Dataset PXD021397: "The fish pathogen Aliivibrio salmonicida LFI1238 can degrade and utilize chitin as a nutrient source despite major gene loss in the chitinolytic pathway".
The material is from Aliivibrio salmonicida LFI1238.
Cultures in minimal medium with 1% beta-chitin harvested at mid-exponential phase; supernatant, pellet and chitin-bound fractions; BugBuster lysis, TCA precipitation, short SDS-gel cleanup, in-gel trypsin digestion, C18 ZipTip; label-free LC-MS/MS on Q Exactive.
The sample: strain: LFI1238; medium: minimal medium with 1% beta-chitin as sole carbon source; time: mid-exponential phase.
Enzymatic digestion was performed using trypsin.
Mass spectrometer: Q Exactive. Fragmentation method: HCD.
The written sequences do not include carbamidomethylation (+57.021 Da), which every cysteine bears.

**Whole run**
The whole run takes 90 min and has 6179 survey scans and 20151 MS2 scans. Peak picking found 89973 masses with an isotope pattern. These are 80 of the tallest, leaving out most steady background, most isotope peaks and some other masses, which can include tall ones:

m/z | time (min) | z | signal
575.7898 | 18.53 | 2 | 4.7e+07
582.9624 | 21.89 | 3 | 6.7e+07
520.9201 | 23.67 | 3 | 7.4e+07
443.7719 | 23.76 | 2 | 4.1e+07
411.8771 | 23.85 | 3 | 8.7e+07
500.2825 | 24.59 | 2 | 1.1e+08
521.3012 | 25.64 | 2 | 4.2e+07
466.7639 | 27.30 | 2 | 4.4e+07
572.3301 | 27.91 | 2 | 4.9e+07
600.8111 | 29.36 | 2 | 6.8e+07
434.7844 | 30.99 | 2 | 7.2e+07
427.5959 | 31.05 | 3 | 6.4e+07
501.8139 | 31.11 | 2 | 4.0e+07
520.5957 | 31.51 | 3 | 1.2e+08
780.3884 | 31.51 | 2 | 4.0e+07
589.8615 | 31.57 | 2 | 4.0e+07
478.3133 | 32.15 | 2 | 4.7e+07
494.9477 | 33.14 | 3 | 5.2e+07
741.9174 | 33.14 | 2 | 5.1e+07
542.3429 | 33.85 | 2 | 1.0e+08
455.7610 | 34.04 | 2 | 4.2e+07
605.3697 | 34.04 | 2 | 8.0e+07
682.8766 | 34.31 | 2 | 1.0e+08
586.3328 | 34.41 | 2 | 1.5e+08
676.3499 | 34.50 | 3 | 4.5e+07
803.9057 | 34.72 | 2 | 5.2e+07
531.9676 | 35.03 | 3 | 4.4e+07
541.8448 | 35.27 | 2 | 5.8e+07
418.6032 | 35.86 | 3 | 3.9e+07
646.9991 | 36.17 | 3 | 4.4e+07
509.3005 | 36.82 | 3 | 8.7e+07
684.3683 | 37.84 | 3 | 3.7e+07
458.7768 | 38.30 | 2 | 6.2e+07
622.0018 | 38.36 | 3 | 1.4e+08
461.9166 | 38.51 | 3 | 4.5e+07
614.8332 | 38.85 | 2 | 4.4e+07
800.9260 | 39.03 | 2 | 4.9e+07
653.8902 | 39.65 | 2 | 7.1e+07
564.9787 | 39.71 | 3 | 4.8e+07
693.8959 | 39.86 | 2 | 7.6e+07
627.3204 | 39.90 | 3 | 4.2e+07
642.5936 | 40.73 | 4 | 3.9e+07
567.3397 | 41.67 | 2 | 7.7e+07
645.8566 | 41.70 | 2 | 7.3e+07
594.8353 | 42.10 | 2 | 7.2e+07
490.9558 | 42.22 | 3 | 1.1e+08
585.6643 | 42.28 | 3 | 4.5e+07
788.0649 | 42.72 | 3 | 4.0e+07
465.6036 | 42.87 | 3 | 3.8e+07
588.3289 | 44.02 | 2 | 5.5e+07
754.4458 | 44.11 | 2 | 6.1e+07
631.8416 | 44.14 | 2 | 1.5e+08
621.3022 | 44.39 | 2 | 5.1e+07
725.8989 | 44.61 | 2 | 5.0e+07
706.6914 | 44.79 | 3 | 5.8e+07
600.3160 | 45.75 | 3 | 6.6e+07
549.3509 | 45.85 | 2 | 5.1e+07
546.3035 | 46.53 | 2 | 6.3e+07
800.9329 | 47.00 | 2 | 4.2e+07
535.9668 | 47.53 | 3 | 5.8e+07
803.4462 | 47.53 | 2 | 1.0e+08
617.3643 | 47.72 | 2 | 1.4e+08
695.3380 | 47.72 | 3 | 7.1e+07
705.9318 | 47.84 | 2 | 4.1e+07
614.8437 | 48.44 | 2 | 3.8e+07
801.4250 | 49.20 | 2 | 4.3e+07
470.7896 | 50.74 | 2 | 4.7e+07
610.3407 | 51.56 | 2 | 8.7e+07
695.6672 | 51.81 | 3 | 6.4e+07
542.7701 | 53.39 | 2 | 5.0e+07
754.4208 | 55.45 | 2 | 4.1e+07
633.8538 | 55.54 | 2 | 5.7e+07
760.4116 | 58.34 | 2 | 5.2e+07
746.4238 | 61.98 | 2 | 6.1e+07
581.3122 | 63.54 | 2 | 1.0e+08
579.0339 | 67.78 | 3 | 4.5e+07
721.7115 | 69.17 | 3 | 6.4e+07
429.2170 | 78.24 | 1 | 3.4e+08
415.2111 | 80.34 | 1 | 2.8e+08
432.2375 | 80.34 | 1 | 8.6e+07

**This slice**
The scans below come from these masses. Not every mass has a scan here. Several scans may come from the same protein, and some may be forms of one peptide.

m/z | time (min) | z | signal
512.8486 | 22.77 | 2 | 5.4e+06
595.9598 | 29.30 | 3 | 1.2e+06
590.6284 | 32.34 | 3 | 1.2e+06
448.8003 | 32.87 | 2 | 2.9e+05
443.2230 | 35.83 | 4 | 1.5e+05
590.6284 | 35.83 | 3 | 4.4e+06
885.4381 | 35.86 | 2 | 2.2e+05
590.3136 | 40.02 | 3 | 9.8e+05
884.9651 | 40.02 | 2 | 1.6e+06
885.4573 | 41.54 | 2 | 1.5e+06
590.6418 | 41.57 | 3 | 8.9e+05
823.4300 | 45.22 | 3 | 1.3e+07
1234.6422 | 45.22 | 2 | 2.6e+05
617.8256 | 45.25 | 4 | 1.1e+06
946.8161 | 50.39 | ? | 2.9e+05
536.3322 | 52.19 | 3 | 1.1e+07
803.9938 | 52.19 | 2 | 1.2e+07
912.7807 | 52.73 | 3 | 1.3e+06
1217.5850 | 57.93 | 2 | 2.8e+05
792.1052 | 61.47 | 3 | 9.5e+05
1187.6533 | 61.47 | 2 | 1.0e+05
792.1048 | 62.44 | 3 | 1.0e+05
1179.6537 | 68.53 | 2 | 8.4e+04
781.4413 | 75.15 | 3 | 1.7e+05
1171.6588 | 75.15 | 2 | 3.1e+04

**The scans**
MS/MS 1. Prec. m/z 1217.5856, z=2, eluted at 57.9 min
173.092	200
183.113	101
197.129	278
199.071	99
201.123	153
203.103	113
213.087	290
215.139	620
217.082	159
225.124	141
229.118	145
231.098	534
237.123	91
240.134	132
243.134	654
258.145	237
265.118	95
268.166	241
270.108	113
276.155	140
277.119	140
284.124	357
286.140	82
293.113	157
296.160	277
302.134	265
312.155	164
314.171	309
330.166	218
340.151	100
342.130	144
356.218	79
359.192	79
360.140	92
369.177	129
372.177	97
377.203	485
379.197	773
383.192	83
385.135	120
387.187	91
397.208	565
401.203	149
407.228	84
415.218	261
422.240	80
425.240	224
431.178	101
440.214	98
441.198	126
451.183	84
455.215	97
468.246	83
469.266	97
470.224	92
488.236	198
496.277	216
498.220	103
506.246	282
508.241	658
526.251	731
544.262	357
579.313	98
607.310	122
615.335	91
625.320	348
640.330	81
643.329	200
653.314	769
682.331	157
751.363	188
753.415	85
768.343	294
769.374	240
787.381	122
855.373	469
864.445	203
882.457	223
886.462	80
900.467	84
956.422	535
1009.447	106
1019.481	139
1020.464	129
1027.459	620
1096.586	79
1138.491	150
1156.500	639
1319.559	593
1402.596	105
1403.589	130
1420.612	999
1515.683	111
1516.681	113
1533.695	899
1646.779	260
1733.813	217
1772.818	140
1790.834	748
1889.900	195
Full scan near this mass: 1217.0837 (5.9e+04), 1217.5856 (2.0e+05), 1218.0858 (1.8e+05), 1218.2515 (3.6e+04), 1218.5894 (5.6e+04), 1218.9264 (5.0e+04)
Ion assignments:
mz,ion
1420.612,y12
1533.695,y13
653.314,y5
1790.834,y16
526.251,b5-H2O
243.134,b2
1156.500,y10
1027.459,y9
215.139,a2
1319.559,y11
397.208,b4-H2O
956.422,y8
231.098,TE internal
377.203,y3
855.373,y7
544.262,b5
284.124,ATE-H2O internal
625.320,b6-H2O
314.171,b3
768.343,y6
213.087,TE-H2O internal
506.246,y4
296.160,b3-H2O
302.134,ATE internal
415.218,b4
1646.779,y14
769.374,b8-H2O
258.145,y2-H2O
882.457,b9-H2O
330.166,TEV internal
1733.813,y15
643.329,b6
173.092,AT internal
488.236,y4-H2O
1889.900,y17
312.155,TEV-H2O internal
293.113,YE internal
201.123,SL internal
1138.491,y10-H2O
401.203,ATEV internal
229.118,EV internal
342.130,ETE-H2O internal
225.124,b2-H2O
276.155,y2
277.119,FE internal
1772.818,y16-H2O
1403.589,y12-NH3
787.381,b8
1516.681,y13-NH3
203.103,TE-CO internal
1515.683,y13-H2O
1009.447,y9-H2O
1402.596,y12-H2O
183.113,SL-H2O internal
265.118,TY internal
360.140,ETE internal
237.123,TY-CO internal
387.187,TEVG internal
615.335,a6
900.467,b9
451.183,TSDF internal
286.140,EVG internal
359.192,y3-H2O
1096.586,b11-H2O
Sequences that fit: {"ELATEVGSLLTYEATSDFETEK with an M+1 precursor": "near certain"}

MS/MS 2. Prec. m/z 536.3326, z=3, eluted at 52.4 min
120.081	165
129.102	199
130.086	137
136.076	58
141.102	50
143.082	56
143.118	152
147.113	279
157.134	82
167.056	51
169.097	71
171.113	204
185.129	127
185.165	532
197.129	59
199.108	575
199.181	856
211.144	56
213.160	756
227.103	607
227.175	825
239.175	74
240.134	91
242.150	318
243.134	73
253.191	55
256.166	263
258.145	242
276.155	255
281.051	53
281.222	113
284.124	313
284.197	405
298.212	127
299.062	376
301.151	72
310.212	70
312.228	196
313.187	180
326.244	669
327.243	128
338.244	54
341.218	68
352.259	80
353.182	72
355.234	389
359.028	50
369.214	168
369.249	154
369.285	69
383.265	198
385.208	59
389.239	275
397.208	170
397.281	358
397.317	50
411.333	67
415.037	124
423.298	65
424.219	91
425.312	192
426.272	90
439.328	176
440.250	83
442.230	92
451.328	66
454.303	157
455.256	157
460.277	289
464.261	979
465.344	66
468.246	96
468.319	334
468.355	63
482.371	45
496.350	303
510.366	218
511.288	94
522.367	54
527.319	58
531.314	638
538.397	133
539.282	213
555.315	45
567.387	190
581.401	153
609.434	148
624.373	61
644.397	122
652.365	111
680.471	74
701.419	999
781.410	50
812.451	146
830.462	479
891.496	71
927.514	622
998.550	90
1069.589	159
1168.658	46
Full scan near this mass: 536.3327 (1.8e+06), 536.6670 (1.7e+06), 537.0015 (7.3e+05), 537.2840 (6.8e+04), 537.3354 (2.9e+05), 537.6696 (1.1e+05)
Ion assignments:
mz,ion
701.419,y7
464.261,y9^2+
199.181,a2
227.175,b2
213.160,LV internal
326.244,b3
531.314,y5
927.514,y9
227.103,PE internal
199.108,PE-CO internal
185.165,LV-CO internal
830.462,y8
284.197,LVA internal
355.234,LVAA internal
242.150,VAA internal
284.124,PEG internal
460.277,y4
147.113,y1
389.239,y3
256.166,IAA internal
276.155,y2
258.145,y2-H2O
539.282,PEGIAA internal
171.113,VA internal
129.102,y1-H2O
383.265,VLVA internal
312.228,VLV internal
425.312,LVLV internal
313.187,GIAA internal
439.328,b4
397.208,PEGI internal
1069.589,y11
455.256,y9-H2O^2+
369.249,IAAL internal
143.118,VA-CO internal
609.434,b6
812.451,y8-H2O
130.086,y1-NH3
538.397,b5
185.129,IA internal
644.397,y6
468.246,PEGIA internal
240.134,AAP internal
998.550,y10
157.134,IA-CO internal
680.471,b7
243.134,LE internal
169.097,AP internal
411.333,a4
385.208,AALE internal
143.082,AA internal
141.102,AP-CO internal
1168.658,y12
Sequences that fit: {"ILVLVAAPEGIAALEK": "near certain"}

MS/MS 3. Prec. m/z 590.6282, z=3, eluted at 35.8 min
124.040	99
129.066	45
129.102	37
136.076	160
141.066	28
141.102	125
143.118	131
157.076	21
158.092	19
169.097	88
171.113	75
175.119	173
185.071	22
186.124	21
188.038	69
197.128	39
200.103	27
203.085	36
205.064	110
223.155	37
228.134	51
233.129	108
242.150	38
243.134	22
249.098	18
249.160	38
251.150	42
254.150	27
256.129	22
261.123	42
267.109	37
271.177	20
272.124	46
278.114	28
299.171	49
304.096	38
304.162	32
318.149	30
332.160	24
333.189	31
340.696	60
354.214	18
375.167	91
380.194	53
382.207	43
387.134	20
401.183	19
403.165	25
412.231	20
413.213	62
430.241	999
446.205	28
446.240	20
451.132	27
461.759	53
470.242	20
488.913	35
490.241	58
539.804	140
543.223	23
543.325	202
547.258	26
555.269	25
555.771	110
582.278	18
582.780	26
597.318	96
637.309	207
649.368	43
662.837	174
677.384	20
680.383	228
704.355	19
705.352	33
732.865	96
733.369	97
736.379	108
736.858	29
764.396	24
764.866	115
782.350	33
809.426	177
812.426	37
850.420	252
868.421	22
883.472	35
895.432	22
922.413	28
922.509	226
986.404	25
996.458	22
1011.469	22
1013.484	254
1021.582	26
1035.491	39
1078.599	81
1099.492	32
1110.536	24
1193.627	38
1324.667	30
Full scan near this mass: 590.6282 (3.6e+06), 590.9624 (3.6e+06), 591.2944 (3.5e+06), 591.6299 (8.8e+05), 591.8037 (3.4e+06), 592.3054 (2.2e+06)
Ion assignments:
mz,ion
430.241,y4
680.383,y6
922.509,y8
543.325,y5
809.426,y7
662.837,y12^2+
175.119,y1
539.804,y10^2+
143.118,GL-CO internal
764.866,y14^2+
205.064,GM(+15.99) internal
733.369,y14-CH4SO^2+ M+1
732.865,y14-CH4SO^2+
597.318,y11^2+
375.167,GLGM(+15.99) internal
1078.599,y10
171.113,GL internal
413.213,y4-NH3
340.696,y6^2+
380.194,LEH internal
461.759,y8^2+
228.134,GLG internal
299.171,b4
272.124,DGV internal
129.066,b2
382.207,b5-CH4SO
251.150,HI internal
304.096,MDG internal
242.150,b3
1193.627,y11
223.155,HI-CO internal
267.109,EH internal
333.189,y3
318.149,LGM(+15.99) internal
1324.667,y12
446.205,b5
451.132,GM(+15.99)MD internal
1021.582,y9
403.165,MDGV internal
256.129,PSA internal
243.134,LE internal
271.177,a4
412.231,y4-H2O
158.092,y1-NH3
249.098,EH-H2O internal
Sequences that fit: {"AGLGM(+15.99)MDGVLEHIPSAR": "near certain"}

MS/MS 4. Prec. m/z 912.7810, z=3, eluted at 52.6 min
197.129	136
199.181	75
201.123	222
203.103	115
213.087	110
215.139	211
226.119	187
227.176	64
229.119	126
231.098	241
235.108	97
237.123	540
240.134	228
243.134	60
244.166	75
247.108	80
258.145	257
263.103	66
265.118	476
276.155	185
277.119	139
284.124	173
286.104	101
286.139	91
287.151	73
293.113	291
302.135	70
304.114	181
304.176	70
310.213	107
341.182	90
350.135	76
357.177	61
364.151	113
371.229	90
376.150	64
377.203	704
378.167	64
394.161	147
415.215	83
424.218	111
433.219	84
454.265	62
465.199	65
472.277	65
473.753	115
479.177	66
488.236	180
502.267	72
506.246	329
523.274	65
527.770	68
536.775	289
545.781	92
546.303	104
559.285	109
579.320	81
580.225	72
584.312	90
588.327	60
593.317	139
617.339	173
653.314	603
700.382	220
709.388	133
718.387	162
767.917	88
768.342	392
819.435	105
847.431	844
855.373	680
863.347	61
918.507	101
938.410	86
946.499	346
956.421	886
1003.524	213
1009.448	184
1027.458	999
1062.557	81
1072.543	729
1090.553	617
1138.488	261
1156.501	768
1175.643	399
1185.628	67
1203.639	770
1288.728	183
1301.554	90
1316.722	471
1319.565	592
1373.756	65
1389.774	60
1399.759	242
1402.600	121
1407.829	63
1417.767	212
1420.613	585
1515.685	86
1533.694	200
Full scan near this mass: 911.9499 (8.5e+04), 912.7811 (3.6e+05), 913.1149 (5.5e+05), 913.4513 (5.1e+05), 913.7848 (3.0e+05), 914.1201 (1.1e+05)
Ion assignments:
mz,ion
1027.458,y9
956.421,y8
847.431,b7
1203.639,b11
1156.501,y10
1072.543,b10-H2O
377.203,y3
855.373,y7
1090.553,b10
653.314,y5
1319.565,y11
1420.613,y12
237.123,TY-CO internal
265.118,TY internal
1316.722,b12
1175.643,a11
768.342,y6
946.499,b8
506.246,y4
293.113,YE internal
536.775,b10-H2O^2+
1138.488,y10-H2O
258.145,y2-H2O
1399.759,b13-H2O
231.098,TE internal
201.123,SL internal
700.382,b6-H2O
1003.524,b9
1417.767,b13
215.139,LT internal
1533.694,y13
276.155,y2
1009.448,y9-H2O
1288.728,a12
304.114,TSD internal
488.236,y4-H2O
617.339,b5
284.124,ATE-H2O internal
718.387,b6
394.161,TYE internal
277.119,FE internal
593.317,b11-H2O^2+
197.129,LT-H2O internal
709.388,b13^2+
229.119,EV internal
1402.600,y12-H2O
203.103,TE-CO internal
473.753,b8^2+
364.151,YEA internal
424.218,b7^2+
213.087,TE-H2O internal
819.435,a7
546.303,b4
286.104,TSD-H2O internal
918.507,a8
235.108,DF-CO internal
545.781,b10^2+
286.139,EVG internal
1301.554,y11-H2O
371.229,GSLL internal
938.410,y8-H2O
1515.685,y13-H2O
433.219,b3
1062.557,a10
247.108,TY-H2O internal
350.135,SDF internal
199.181,LL-CO internal
287.151,b2-NH3
502.267,b9^2+
304.176,b2
302.135,ATE internal
1185.628,b11-H2O
263.103,DF internal
479.177,SDFE internal
465.199,TYEA internal
378.167,FET internal
376.150,TYE-H2O internal
227.176,LL internal
1389.774,a13
243.134,EL internal
Sequences that fit: {"FRELATEVGSLLTYEATSDFETEK": "near certain"}

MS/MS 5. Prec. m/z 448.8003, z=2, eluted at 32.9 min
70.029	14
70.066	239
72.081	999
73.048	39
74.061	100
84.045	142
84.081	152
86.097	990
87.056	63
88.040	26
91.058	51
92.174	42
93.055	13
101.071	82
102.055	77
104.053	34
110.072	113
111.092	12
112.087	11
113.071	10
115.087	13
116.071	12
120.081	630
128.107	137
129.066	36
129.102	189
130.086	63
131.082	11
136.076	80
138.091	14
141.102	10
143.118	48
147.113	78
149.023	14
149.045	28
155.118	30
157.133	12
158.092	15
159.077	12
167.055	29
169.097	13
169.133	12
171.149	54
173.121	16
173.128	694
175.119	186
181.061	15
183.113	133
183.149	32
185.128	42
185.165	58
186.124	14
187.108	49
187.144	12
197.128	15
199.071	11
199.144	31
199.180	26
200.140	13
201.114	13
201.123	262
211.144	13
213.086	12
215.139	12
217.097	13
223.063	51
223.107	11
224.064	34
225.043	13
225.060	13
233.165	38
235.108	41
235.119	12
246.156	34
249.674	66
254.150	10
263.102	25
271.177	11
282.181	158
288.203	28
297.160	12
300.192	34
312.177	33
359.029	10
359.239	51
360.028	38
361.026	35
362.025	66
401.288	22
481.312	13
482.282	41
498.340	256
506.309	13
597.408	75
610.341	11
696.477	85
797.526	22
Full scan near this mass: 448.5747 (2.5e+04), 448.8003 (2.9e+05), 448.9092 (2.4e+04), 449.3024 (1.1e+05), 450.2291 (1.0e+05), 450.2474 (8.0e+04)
Ion assignments:
mz,ion
72.081,imm(V)
86.097,imm(L/I)
173.128,a2
201.123,b2
498.340,y4
70.066,imm(P)
175.119,y1
282.181,b3-H2O
183.113,b2-H2O
74.061,imm(T)
696.477,y6
597.408,y5
249.674,y4^2+
171.149,VV-CO internal
300.192,b3
183.149,PI-CO internal
199.144,VV internal
288.203,y2
797.526,y7
401.288,y3
197.128,VP internal
158.092,y1-NH3
481.312,y4-NH3
211.144,PI internal
169.133,VP-CO internal
112.087,imm(R-NH3)
271.177,y2-NH3
Sequences that fit: {"VTVVPILR": "near certain"}

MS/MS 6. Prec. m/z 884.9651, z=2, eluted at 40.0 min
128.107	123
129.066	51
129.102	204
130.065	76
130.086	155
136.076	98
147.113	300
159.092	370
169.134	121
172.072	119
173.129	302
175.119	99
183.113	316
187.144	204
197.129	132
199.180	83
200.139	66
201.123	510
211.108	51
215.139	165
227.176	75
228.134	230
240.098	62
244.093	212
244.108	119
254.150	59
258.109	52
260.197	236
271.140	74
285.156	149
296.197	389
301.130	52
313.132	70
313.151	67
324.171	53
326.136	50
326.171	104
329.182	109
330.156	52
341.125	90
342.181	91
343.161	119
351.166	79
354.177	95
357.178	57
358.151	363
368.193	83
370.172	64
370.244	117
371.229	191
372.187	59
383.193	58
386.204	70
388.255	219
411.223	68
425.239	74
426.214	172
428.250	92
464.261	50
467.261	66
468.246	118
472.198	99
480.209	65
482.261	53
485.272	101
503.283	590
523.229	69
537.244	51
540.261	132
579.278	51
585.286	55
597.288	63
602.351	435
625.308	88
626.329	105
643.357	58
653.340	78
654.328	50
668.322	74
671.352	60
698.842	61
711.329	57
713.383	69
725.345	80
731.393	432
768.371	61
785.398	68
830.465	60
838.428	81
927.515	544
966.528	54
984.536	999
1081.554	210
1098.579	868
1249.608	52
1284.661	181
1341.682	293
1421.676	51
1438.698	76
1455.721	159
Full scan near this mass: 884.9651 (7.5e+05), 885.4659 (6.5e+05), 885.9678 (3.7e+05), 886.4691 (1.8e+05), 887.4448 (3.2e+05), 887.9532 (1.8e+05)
Ion assignments:
mz,ion
984.536,y9
1098.579,y10
503.283,y4
927.515,y8
201.123,b2
602.351,y5
731.393,y6
296.197,b3-H2O
159.092,imm(W)
358.151,NGW internal
183.113,b2-H2O
173.129,a2
147.113,y1
1341.682,y12
260.197,y2
228.134,IN internal
388.255,y3
244.093,DQ internal
1081.554,y10-NH3
187.144,TI-CO internal
129.102,y1-H2O
371.229,y3-NH3
1284.661,y11
215.139,TI internal
1455.721,y13
130.086,y1-NH3
285.156,ING internal
197.129,PV internal
169.134,PV-CO internal
172.072,NG internal
343.161,VDQ internal
244.108,GW internal
468.246,b5-NH3
370.244,y3-H2O
329.182,TIN internal
326.171,PVE internal
485.272,b5
472.198,NGWN internal
428.250,b4
368.193,NGPV internal
653.340,b6-H2O
1438.698,y13-NH3
668.322,PVEVDQ internal
425.239,PVEV internal
386.204,TING internal
713.383,y6-H2O
785.398,b7
411.223,b4-NH3
467.261,b5-H2O
200.139,IN-CO internal
768.371,b7-NH3
830.465,y7
671.352,b6
254.150,GPV internal
383.193,GPVE internal
643.357,a6
357.178,DQI internal
966.528,y9-H2O
301.130,WN internal
464.261,y8^2+
654.328,b6-NH3
Sequences that fit: {"VTINGWNGPVEVDQIK": "near certain"}

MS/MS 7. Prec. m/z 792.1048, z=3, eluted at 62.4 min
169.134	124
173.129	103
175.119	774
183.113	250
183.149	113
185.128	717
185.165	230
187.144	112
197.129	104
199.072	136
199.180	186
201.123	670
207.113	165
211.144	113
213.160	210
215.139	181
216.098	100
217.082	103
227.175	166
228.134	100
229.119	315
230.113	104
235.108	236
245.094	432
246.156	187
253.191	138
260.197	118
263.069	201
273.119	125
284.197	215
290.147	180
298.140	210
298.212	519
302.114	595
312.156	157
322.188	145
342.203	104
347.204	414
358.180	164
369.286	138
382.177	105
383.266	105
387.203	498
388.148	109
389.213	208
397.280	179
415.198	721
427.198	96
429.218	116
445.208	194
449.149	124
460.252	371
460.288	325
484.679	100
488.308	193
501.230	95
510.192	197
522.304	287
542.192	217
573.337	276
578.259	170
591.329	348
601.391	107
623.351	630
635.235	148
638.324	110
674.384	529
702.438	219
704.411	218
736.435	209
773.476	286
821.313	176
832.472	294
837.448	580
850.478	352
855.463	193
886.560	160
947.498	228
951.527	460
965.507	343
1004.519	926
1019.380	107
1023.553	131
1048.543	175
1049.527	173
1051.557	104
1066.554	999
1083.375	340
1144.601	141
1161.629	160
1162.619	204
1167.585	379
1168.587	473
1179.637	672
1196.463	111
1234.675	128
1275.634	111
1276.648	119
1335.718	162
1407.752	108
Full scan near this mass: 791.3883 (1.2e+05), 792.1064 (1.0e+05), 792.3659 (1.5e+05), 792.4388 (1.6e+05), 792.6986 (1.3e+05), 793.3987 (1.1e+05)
Ion assignments:
mz,ion
185.128,b2
1179.637,b12-H2O
837.448,b8-H2O
298.212,b3
773.476,y7
702.438,y6
855.463,b8
488.308,y4
397.280,b4
1335.718,y13
886.560,y8
369.286,a4
1234.675,y12
260.197,y2
187.144,y3^2+
601.391,y5
Sequences that fit: {"IALVVDPM(+15.99)LATGGSM(+15.99)IATLDLLK": "near certain"}
Probable second peptide in the scan: M(+15.99)KDDEWM(+15.99)DILDTNLTSIFR, 3+, precursor 792.37. Ions: y1 175.119, y2 322.188, y4 522.304, y5 623.351, b5 635.235, y6 736.435, b6 821.313, y7 850.478, y8 951.527, y9 1066.554, b8 1083.375, b9 1196.463, y12 1407.752

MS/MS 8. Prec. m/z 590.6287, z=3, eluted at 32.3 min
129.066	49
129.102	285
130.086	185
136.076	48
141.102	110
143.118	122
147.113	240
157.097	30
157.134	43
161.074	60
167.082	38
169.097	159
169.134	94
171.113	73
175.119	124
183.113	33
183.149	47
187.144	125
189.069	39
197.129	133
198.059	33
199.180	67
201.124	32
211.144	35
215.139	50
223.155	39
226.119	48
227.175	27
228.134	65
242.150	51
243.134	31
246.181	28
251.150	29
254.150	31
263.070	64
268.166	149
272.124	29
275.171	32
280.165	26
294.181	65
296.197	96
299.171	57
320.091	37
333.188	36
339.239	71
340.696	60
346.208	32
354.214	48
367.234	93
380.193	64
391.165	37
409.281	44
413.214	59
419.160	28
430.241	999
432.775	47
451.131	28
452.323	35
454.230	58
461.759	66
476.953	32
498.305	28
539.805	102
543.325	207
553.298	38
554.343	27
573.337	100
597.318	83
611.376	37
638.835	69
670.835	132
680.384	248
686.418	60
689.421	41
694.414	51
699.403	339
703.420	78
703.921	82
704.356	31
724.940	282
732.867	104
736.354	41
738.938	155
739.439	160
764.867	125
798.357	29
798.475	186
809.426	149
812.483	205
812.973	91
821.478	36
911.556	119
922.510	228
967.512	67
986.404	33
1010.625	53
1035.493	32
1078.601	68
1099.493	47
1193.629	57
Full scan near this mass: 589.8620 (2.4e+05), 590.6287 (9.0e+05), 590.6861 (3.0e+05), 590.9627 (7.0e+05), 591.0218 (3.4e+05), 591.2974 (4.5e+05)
The same precursor as scan 3, but 4 min earlier. A modification may sit on another residue here, which would move the fragments between the two sites. Shared peaks include scan 3's y7, y8, y8^2+, y10, y10^2+, y11, y11^2+ and y14^2+.
Ion assignments:
mz,ion
430.241,y4
680.384,y6
922.510,y8
543.325,y5
809.426,y7
670.835,y12^2+
764.867,y14^2+
175.119,y1
732.867,y14-CH4SO^2+
539.805,y10^2+
597.318,y11^2+
638.835,y12-CH4SO^2+
1078.601,y10
461.759,y8^2+
228.134,GLG internal
380.193,LEH internal
340.696,y6^2+
413.214,y4-NH3
299.171,b4
1193.629,y11
242.150,b3
129.066,b2
736.354,y13^2+
320.091,M(+15.99)DG internal
333.188,y3
704.356,y13-CH4SO^2+
272.124,DGV internal
419.160,M(+15.99)DGV internal
451.131,GMM(+15.99)D internal
Sequences that fit: {"AGLGMM(+15.99)DGVLEHIPSAR": "very likely"}

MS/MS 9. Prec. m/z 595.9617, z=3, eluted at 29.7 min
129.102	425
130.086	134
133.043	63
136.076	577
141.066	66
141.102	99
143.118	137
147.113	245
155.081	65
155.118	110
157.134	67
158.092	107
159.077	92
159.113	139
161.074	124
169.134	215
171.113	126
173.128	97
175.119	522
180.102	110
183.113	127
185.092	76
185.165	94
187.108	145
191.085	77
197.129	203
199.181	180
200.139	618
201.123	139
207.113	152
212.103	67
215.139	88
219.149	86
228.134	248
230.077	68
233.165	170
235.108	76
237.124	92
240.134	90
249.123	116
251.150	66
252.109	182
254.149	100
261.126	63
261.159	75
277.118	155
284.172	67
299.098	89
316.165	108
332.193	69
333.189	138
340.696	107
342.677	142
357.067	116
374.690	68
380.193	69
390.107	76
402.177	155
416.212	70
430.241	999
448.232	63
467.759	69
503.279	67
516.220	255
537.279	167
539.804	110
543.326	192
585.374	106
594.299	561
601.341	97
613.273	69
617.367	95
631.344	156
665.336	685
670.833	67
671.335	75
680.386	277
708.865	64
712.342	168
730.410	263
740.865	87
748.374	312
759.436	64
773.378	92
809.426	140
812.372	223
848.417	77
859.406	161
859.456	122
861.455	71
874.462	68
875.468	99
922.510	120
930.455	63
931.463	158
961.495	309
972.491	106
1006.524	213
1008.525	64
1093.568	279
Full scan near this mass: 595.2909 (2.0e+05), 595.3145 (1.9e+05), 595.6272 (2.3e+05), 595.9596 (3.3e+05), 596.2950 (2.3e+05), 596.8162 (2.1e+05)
Compared with scan 8, the neutral mass is about 16.00 Da heavier. Recurring here: scan 8's y4, y5, y6, y6^2+, y7, y8, y10^2+ and y12^2+.
Ion assignments:
mz,ion
430.241,y4
175.119,y1
680.386,y6
543.326,y5
207.113,y4-NH3^2+
809.426,y7
333.189,y3
922.510,y8
539.804,y10^2+
316.165,y3-NH3
158.092,y1-NH3
340.696,y6^2+
671.335,y12^2+ M+1
613.273,b12-H2O^2+
670.833,y12^2+
Sequences that fit: {"AGLGM(+15.99)M(+15.99)DGVLEHIPSAR": "near certain"}

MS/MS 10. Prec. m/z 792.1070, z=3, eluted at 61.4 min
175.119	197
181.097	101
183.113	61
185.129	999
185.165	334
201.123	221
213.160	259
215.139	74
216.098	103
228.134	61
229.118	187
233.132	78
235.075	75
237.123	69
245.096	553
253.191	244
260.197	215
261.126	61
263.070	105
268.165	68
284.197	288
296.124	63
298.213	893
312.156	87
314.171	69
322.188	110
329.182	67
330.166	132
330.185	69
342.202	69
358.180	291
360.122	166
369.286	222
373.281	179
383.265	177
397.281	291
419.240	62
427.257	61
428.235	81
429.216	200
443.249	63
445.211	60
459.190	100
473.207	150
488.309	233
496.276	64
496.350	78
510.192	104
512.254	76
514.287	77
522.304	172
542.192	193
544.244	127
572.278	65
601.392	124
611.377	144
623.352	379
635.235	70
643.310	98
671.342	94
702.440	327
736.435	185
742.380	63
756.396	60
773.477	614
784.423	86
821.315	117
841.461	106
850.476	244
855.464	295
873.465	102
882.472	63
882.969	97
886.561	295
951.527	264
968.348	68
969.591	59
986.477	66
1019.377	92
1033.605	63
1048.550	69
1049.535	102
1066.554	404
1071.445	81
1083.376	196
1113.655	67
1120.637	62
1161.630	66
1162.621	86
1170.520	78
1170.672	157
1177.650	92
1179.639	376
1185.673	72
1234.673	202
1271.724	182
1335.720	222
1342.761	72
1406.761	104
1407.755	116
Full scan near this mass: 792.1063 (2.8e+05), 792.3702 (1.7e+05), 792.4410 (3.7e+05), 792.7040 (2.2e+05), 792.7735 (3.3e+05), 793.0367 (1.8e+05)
Same precursor as scan 7. Shared peaks include scan 7's y2, y4, y5, y6, y7, y8, y12 and y13.
Ion assignments:
mz,ion
185.129,b2
298.213,b3
773.477,y7
1179.639,b12-H2O
702.440,y6
855.464,b8
886.561,y8
358.180,PM(+15.99)L internal
397.281,b4
284.197,ALV internal
488.309,y4
369.286,a4
1335.720,y13
260.197,y2
1234.673,y12
429.216,PM(+15.99)LA internal
1271.724,y13-CH4SO
373.281,y3
383.265,ALVV internal
360.122,DPM(+15.99) internal
1170.672,y12-CH4SO
473.207,DPM(+15.99)L internal
611.377,b6
330.166,TLD internal
601.392,y5
1406.761,y14
216.098,TGG internal
873.465,y17-H2O^2+
459.190,VDPM(+15.99) internal
882.969,y17^2+ M+1
1177.650,y11
312.156,VDP internal
496.350,b5
1342.761,y14-CH4SO
342.202,LDL internal
314.171,VVD internal
1113.655,y11-CH4SO
882.472,y17^2+
1033.605,y9
443.249,TLDL internal
1120.637,y10
427.257,LVVD internal
Sequences that fit: {"IALVVDPM(+15.99)LATGGSM(+15.99)IATLDLLK": "near certain"}
Probable second peptide in the scan: M(+15.99)KDDEWM(+15.99)DILDTNLTSIFR, 3+, precursor 792.37. Ions: y1 175.119, y2 322.188, y4 522.304, y5 623.352, b5 635.235, y6 736.435, b6 821.315, y7 850.476, y8 951.527, b7 968.348, y9 1066.554, b8 1083.376, y12 1407.755

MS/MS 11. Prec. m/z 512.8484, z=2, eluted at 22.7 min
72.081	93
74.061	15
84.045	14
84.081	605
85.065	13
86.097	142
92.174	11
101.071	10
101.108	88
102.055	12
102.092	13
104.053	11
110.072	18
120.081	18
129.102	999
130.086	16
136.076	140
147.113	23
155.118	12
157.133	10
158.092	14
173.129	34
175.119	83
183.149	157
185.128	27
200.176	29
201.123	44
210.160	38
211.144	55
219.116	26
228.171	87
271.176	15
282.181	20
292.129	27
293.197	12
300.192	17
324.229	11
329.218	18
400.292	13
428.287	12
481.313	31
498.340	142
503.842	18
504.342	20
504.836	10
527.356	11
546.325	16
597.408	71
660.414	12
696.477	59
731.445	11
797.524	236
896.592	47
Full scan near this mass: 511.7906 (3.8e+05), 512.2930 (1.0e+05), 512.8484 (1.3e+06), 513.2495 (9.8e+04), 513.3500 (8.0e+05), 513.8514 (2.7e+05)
Against scan 5, this peptide measures about 128.10 Da heavier. The peaks in common include scan 5's y1, y4, y5, y6 and y7. Shifted by that mass: that scan's b2 to 329.218 (b3 here), b3 to 428.287 (b4 here).
Ion assignments:
mz,ion
84.081,imm(K-NH3)
797.524,y7
498.340,y4
86.097,imm(L/I)
72.081,imm(V)
101.108,a1
228.171,b2
175.119,y1
597.408,y5
696.477,y6
211.144,b2-NH3
896.592,y8
210.160,b2-H2O
481.313,y4-NH3
200.176,a2
282.181,VTV-H2O internal
504.342,parent-H2O^2+ M+1
329.218,b3
503.842,parent-H2O^2+
300.192,VTV internal
271.176,y2-NH3
74.061,imm(T)
158.092,y1-NH3
400.292,a4
428.287,b4
527.356,b5
324.229,PIL internal
Sequences that fit: {"KVTVVPILR": "near certain"}

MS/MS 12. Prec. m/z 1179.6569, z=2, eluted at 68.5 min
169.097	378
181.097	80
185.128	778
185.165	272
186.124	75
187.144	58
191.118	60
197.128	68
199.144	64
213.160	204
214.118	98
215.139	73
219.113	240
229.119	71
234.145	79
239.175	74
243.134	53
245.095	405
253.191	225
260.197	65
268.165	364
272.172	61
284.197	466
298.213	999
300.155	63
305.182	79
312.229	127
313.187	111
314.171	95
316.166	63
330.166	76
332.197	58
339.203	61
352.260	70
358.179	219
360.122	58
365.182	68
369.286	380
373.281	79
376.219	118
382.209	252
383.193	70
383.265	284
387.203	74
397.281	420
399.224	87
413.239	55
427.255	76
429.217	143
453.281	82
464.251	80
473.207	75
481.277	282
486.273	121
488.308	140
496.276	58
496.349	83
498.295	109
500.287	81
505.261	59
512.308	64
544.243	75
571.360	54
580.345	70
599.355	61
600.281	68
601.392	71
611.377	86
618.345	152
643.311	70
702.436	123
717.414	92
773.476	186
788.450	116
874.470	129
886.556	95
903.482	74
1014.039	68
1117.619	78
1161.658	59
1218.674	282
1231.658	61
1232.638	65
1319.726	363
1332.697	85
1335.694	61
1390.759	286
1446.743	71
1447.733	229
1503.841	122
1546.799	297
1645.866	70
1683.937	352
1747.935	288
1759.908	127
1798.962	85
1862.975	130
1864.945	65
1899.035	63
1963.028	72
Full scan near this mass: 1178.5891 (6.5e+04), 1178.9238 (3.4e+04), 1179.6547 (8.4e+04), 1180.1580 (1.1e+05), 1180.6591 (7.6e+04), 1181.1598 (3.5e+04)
Against scan 7, the neutral mass is about 15.99 Da lighter. Shared peaks include scan 7's b3, b4, y2, y4, y5, y6, y7 and y8. Moved by the same mass: scan 7's y12 to 1218.674, y13 to 1319.726.
Ion assignments:
mz,ion
298.213,b3
185.128,b2
284.197,ALV internal
397.281,b4
369.286,a4
1319.726,y13
1683.937,y17-CH4SO
1747.935,y17
1390.759,y14
383.265,ALVV internal
1218.674,y12
358.179,PM(+15.99)L internal
773.476,y7
429.217,PM(+15.99)LA internal
488.308,y4
1862.975,y18
874.470,y17^2+
312.229,LVV internal
702.436,y6
1503.841,y15
886.556,y8
314.171,VVD internal
611.377,b6
1798.962,y18-CH4SO
496.349,b5
373.281,y3
427.255,LVVD internal
330.166,TLD internal
473.207,DPM(+15.99)L internal
601.392,y5
260.197,y2
1161.658,y11
360.122,DPM(+15.99) internal
Sequences that fit: {"IALVVDPM(+15.99)LATGGSMIATLDLLK": "near certain"}

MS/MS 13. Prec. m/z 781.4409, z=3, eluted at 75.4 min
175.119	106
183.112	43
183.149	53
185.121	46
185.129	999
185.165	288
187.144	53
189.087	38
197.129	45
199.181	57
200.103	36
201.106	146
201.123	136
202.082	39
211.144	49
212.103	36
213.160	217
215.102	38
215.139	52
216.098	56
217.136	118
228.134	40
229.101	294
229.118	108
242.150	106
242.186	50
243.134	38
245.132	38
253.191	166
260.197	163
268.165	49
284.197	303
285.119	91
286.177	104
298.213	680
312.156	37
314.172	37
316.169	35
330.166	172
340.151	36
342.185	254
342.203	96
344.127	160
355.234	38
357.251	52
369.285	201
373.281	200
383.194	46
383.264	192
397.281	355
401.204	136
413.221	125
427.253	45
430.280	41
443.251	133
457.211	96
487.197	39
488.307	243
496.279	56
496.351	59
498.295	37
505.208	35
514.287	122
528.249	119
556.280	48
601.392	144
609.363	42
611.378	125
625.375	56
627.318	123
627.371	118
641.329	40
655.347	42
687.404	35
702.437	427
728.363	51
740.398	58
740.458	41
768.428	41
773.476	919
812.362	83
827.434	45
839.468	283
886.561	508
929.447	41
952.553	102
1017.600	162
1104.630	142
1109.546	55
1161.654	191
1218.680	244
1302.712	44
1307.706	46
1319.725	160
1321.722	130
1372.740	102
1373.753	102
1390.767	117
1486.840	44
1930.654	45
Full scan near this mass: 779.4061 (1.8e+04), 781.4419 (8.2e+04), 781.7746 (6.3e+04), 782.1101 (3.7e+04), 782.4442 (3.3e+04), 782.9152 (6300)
Compared with scan 12, this peptide measures about 16.00 Da lighter. Shared peaks include scan 12's y5, y6, y7, y8, y11, y12, y13 and y14.
Ion assignments:
mz,ion
185.129,b2
773.476,y7
298.213,b3
886.561,y8
702.437,y6
397.281,b4
284.197,ALV internal
229.101,PM internal
185.165,LV-CO internal
839.468,b8
342.185,PML internal
1218.680,y12
488.307,y4
213.160,LV internal
369.285,a4
373.281,y3
383.264,ALVV internal
1161.654,y11
330.166,TLD internal
260.197,y2
1017.600,y9
344.127,DPM internal
1319.725,y13
201.106,PM-CO internal
601.392,y5
1104.630,y10
201.123,LD-CO internal
401.204,ATLD internal
443.251,TLDL internal
611.378,b6
413.221,PMLA internal
217.136,ML-CO internal
1390.767,y14
229.118,LD internal
286.177,LAT internal
952.553,b9
1372.740,y14-H2O
1373.753,y14-H2O M+1
342.203,LDL internal
457.211,DPML internal
496.351,b5
216.098,TGG internal
187.144,y3^2+
215.139,TL internal
242.186,y2-H2O
268.165,LAT-H2O internal
1307.706,b14-H2O
427.253,LVVD internal
197.129,TL-H2O internal
202.082,GGS internal
215.102,VD internal
245.132,ML internal
314.172,VVD internal
312.156,VDP internal
316.169,MLA internal
Sequences that fit: {"IALVVDPMLATGGSMIATLDLLK": "near certain"}

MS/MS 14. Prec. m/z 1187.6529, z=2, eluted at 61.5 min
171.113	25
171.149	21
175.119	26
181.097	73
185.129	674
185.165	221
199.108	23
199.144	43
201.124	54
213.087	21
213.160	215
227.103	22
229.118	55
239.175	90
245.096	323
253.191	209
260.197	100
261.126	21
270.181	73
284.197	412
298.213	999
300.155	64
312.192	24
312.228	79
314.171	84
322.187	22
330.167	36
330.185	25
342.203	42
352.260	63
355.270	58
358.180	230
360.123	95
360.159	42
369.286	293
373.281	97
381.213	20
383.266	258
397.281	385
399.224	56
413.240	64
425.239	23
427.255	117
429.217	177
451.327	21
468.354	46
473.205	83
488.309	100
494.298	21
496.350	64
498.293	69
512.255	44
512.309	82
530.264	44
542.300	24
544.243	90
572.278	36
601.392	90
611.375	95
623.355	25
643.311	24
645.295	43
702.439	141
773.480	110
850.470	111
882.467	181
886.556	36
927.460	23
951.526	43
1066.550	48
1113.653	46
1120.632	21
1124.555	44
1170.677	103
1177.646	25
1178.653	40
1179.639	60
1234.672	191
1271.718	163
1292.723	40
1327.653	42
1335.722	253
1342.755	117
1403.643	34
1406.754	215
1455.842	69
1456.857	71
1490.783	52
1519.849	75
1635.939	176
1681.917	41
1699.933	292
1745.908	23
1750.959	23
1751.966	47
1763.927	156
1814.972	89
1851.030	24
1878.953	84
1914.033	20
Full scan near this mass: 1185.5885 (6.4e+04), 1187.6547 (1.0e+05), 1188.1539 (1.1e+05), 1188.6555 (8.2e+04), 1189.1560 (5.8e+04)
Same neutral mass as scan 7, at another charge. Recurring here: scan 7's y2, y4, y5, y6, y7, y8, y12 and y13.
Ion assignments:
mz,ion
298.213,b3
185.129,b2
284.197,ALV internal
397.281,b4
245.096,PM(+15.99) internal
369.286,a4
1699.933,y17-CH4SO
383.266,ALVV internal
1335.722,y13
358.180,PM(+15.99)L internal
185.165,LV-CO internal
213.160,LV internal
1406.754,y14
1234.672,y12
882.467,y17^2+
429.217,PM(+15.99)LA internal
1271.718,y13-CH4SO
1763.927,y17
702.439,y6
427.255,LVVD internal
1342.755,y14-CH4SO
850.470,y17-CH4SO^2+
773.480,y7
1170.677,y12-CH4SO
260.197,y2
488.309,y4
373.281,y3
360.123,DPM(+15.99) internal
611.375,b6
601.392,y5
1878.953,y18
314.171,VVD internal
473.205,DPM(+15.99)L internal
312.228,LVV internal
1519.849,y15
1456.857,y15-CH4SO M+1
1455.842,y15-CH4SO
496.350,b5
1179.639,b12-H2O
355.270,y3-H2O
229.118,LD internal
201.124,LD-CO internal
1113.653,y11-CH4SO
468.354,a5
530.264,PM(+15.99)LAT internal
199.144,VV internal
342.203,LDL internal
1178.653,parent-H2O^2+
886.556,y8
330.167,TLD internal
1177.646,y11
1745.908,y17-H2O
1120.632,y10
213.087,DP internal
261.126,M(+15.99)L internal
171.149,VV-CO internal
1914.033,y19-CH4SO
Sequences that fit: {"IALVVDPM(+15.99)LATGGSM(+15.99)IATLDLLK": "near certain"}

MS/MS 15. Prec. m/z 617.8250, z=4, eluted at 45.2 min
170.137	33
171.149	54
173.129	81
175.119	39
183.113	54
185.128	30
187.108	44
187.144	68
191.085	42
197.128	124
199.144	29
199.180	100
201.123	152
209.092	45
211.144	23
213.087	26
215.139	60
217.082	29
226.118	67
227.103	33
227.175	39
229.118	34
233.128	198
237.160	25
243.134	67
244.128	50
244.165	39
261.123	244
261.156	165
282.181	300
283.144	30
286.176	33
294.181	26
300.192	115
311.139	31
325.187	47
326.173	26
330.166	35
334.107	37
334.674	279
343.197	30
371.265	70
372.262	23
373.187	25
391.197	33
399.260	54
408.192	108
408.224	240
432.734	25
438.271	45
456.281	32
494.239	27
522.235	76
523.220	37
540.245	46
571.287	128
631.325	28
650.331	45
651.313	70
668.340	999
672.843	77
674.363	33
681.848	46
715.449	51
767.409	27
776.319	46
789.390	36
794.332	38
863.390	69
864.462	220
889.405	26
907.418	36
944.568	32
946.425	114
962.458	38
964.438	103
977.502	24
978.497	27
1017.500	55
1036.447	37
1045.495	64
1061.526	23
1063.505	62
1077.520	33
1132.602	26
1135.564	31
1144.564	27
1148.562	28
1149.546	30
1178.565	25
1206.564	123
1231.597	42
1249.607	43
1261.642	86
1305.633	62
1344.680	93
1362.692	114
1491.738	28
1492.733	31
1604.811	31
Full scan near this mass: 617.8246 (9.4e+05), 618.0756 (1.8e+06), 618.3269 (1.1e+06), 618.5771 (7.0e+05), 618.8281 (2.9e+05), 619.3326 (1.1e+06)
Ion assignments:
mz,ion
668.340,y5
282.181,b3-H2O
334.674,y5^2+
261.123,PY internal
408.224,y3
864.462,y7
233.128,PY-CO internal
261.156,y2
201.123,b2
571.287,y4
197.128,PV internal
300.192,b3
1362.692,b12
408.192,PYF internal
1344.680,b12-H2O
1261.642,b11
173.129,a2
672.843,b12-H2O^2+
522.235,PYFN internal
371.265,a4
651.313,y5-NH3
187.144,TL-CO internal
243.134,LE internal
215.139,TL internal
183.113,b2-H2O
399.260,b4
171.149,VV-CO internal
244.128,y2-NH3
681.848,b12^2+
438.271,b5-H2O
209.092,EP-H2O internal
187.108,SV internal
391.197,y3-NH3
227.103,EP internal
286.176,SVV internal
456.281,b5
311.139,YF internal
1604.811,b14
283.144,YF-CO internal
343.197,SVVG internal
199.144,VV internal
631.325,b11^2+
767.409,y6
294.181,PVP internal
326.173,EPV internal
1132.602,b10
432.734,y7^2+
Sequences that fit: {"ISVVGIYRDEETLEPVPYFNK": "near certain"}

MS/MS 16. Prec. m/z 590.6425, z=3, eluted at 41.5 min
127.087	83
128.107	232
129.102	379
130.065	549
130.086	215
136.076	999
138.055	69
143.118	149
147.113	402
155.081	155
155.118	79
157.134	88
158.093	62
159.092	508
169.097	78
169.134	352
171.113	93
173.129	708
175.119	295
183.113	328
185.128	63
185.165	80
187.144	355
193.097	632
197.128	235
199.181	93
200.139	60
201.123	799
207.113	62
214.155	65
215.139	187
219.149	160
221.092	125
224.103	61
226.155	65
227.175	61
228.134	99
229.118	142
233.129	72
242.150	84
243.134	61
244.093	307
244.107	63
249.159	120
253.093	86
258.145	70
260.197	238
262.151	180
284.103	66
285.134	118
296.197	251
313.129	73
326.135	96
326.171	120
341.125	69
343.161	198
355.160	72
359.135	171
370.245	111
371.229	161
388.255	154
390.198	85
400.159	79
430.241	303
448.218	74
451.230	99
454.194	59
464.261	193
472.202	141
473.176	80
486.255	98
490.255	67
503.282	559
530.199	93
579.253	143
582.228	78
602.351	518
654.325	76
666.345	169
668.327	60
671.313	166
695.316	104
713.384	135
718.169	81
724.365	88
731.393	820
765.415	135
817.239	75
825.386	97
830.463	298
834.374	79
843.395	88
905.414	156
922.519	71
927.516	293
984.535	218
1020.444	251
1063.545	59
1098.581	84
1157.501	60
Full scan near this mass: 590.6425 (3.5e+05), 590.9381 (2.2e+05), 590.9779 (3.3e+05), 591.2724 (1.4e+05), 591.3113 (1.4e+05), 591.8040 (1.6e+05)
Compared with scan 6, the neutral mass is about 0.99 Da heavier. Shared peaks include that scan's y4, y5, y6, y7, y8, y8^2+, y9 and y10. Shifted by that mass: that scan's b5 to 486.255.
Ion assignments:
mz,ion
731.393,y6
201.123,b2
173.129,a2
503.282,y4
602.351,y5
159.092,imm(W)
147.113,y1
129.102,y1-H2O
183.113,b2-H2O
830.463,y7
927.516,y8
296.197,b3-H2O
260.197,y2
984.535,y9
130.086,y1-NH3
343.161,VDQ internal
464.261,y8^2+
359.135,N(+0.98)GW internal
371.229,y3-NH3
388.255,y3
472.202,EVDQ internal
713.384,y6-H2O
326.171,PVE internal
370.245,y3-H2O
486.255,b5
825.386,b8-H2O
843.395,b8
1098.581,y10
473.176,N(+0.98)GWN internal
654.325,b6-H2O
668.327,PVEVDQ internal
Sequences that fit: {"VTIN(+0.98)GWNGPVEVDQIK": "very likely", "VTINGWN(+0.98)GPVEVDQIK": "long shot"}

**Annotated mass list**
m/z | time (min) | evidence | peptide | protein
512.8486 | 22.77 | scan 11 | KVTVVPILR | upp
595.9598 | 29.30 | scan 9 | AGLGM(+15.99)M(+15.99)DGVLEHIPSAR | upp
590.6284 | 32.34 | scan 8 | AGLGMM(+15.99)DGVLEHIPSAR | upp
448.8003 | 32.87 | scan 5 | VTVVPILR | upp
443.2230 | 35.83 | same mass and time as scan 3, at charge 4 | AGLGM(+15.99)MDGVLEHIPSAR | upp
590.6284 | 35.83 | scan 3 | AGLGM(+15.99)MDGVLEHIPSAR | upp
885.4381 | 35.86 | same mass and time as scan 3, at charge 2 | AGLGM(+15.99)MDGVLEHIPSAR | upp
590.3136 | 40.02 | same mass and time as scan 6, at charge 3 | VTINGWNGPVEVDQIK | upp
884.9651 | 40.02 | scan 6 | VTINGWNGPVEVDQIK | upp
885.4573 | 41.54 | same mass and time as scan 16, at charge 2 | VTIN(+0.98)GWNGPVEVDQIK (site uncertain) | upp
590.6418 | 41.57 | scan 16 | VTIN(+0.98)GWNGPVEVDQIK (site uncertain) | upp
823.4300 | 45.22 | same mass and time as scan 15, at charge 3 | ISVVGIYRDEETLEPVPYFNK | upp
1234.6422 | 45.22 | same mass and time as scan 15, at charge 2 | ISVVGIYRDEETLEPVPYFNK | upp
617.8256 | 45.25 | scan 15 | ISVVGIYRDEETLEPVPYFNK | upp
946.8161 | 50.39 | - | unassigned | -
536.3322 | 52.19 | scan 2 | ILVLVAAPEGIAALEK | upp
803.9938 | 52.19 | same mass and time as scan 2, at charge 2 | ILVLVAAPEGIAALEK | upp
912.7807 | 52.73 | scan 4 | FRELATEVGSLLTYEATSDFETEK | upp
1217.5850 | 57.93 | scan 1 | ELATEVGSLLTYEATSDFETEK with an M+1 precursor | upp
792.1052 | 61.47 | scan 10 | IALVVDPM(+15.99)LATGGSM(+15.99)IATLDLLK | upp
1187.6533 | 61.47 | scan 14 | IALVVDPM(+15.99)LATGGSM(+15.99)IATLDLLK | upp
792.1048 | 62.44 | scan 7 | IALVVDPM(+15.99)LATGGSM(+15.99)IATLDLLK | upp
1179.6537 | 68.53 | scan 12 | IALVVDPM(+15.99)LATGGSMIATLDLLK | upp
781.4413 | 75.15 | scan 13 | IALVVDPMLATGGSMIATLDLLK | upp
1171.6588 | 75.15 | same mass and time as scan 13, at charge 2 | IALVVDPMLATGGSMIATLDLLK | upp

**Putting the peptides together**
- Scans 1, 2, 3, 4, 5, 6, 7, 8, 9, 10, 11, 12, 13, 14, 15 and 16: 9 peptides of Uracil phosphoribosyltransferase (upp, B6EJU2). These scans cover residues 28-67, 70-116, 125-147 and 156-171 of its 208 residues.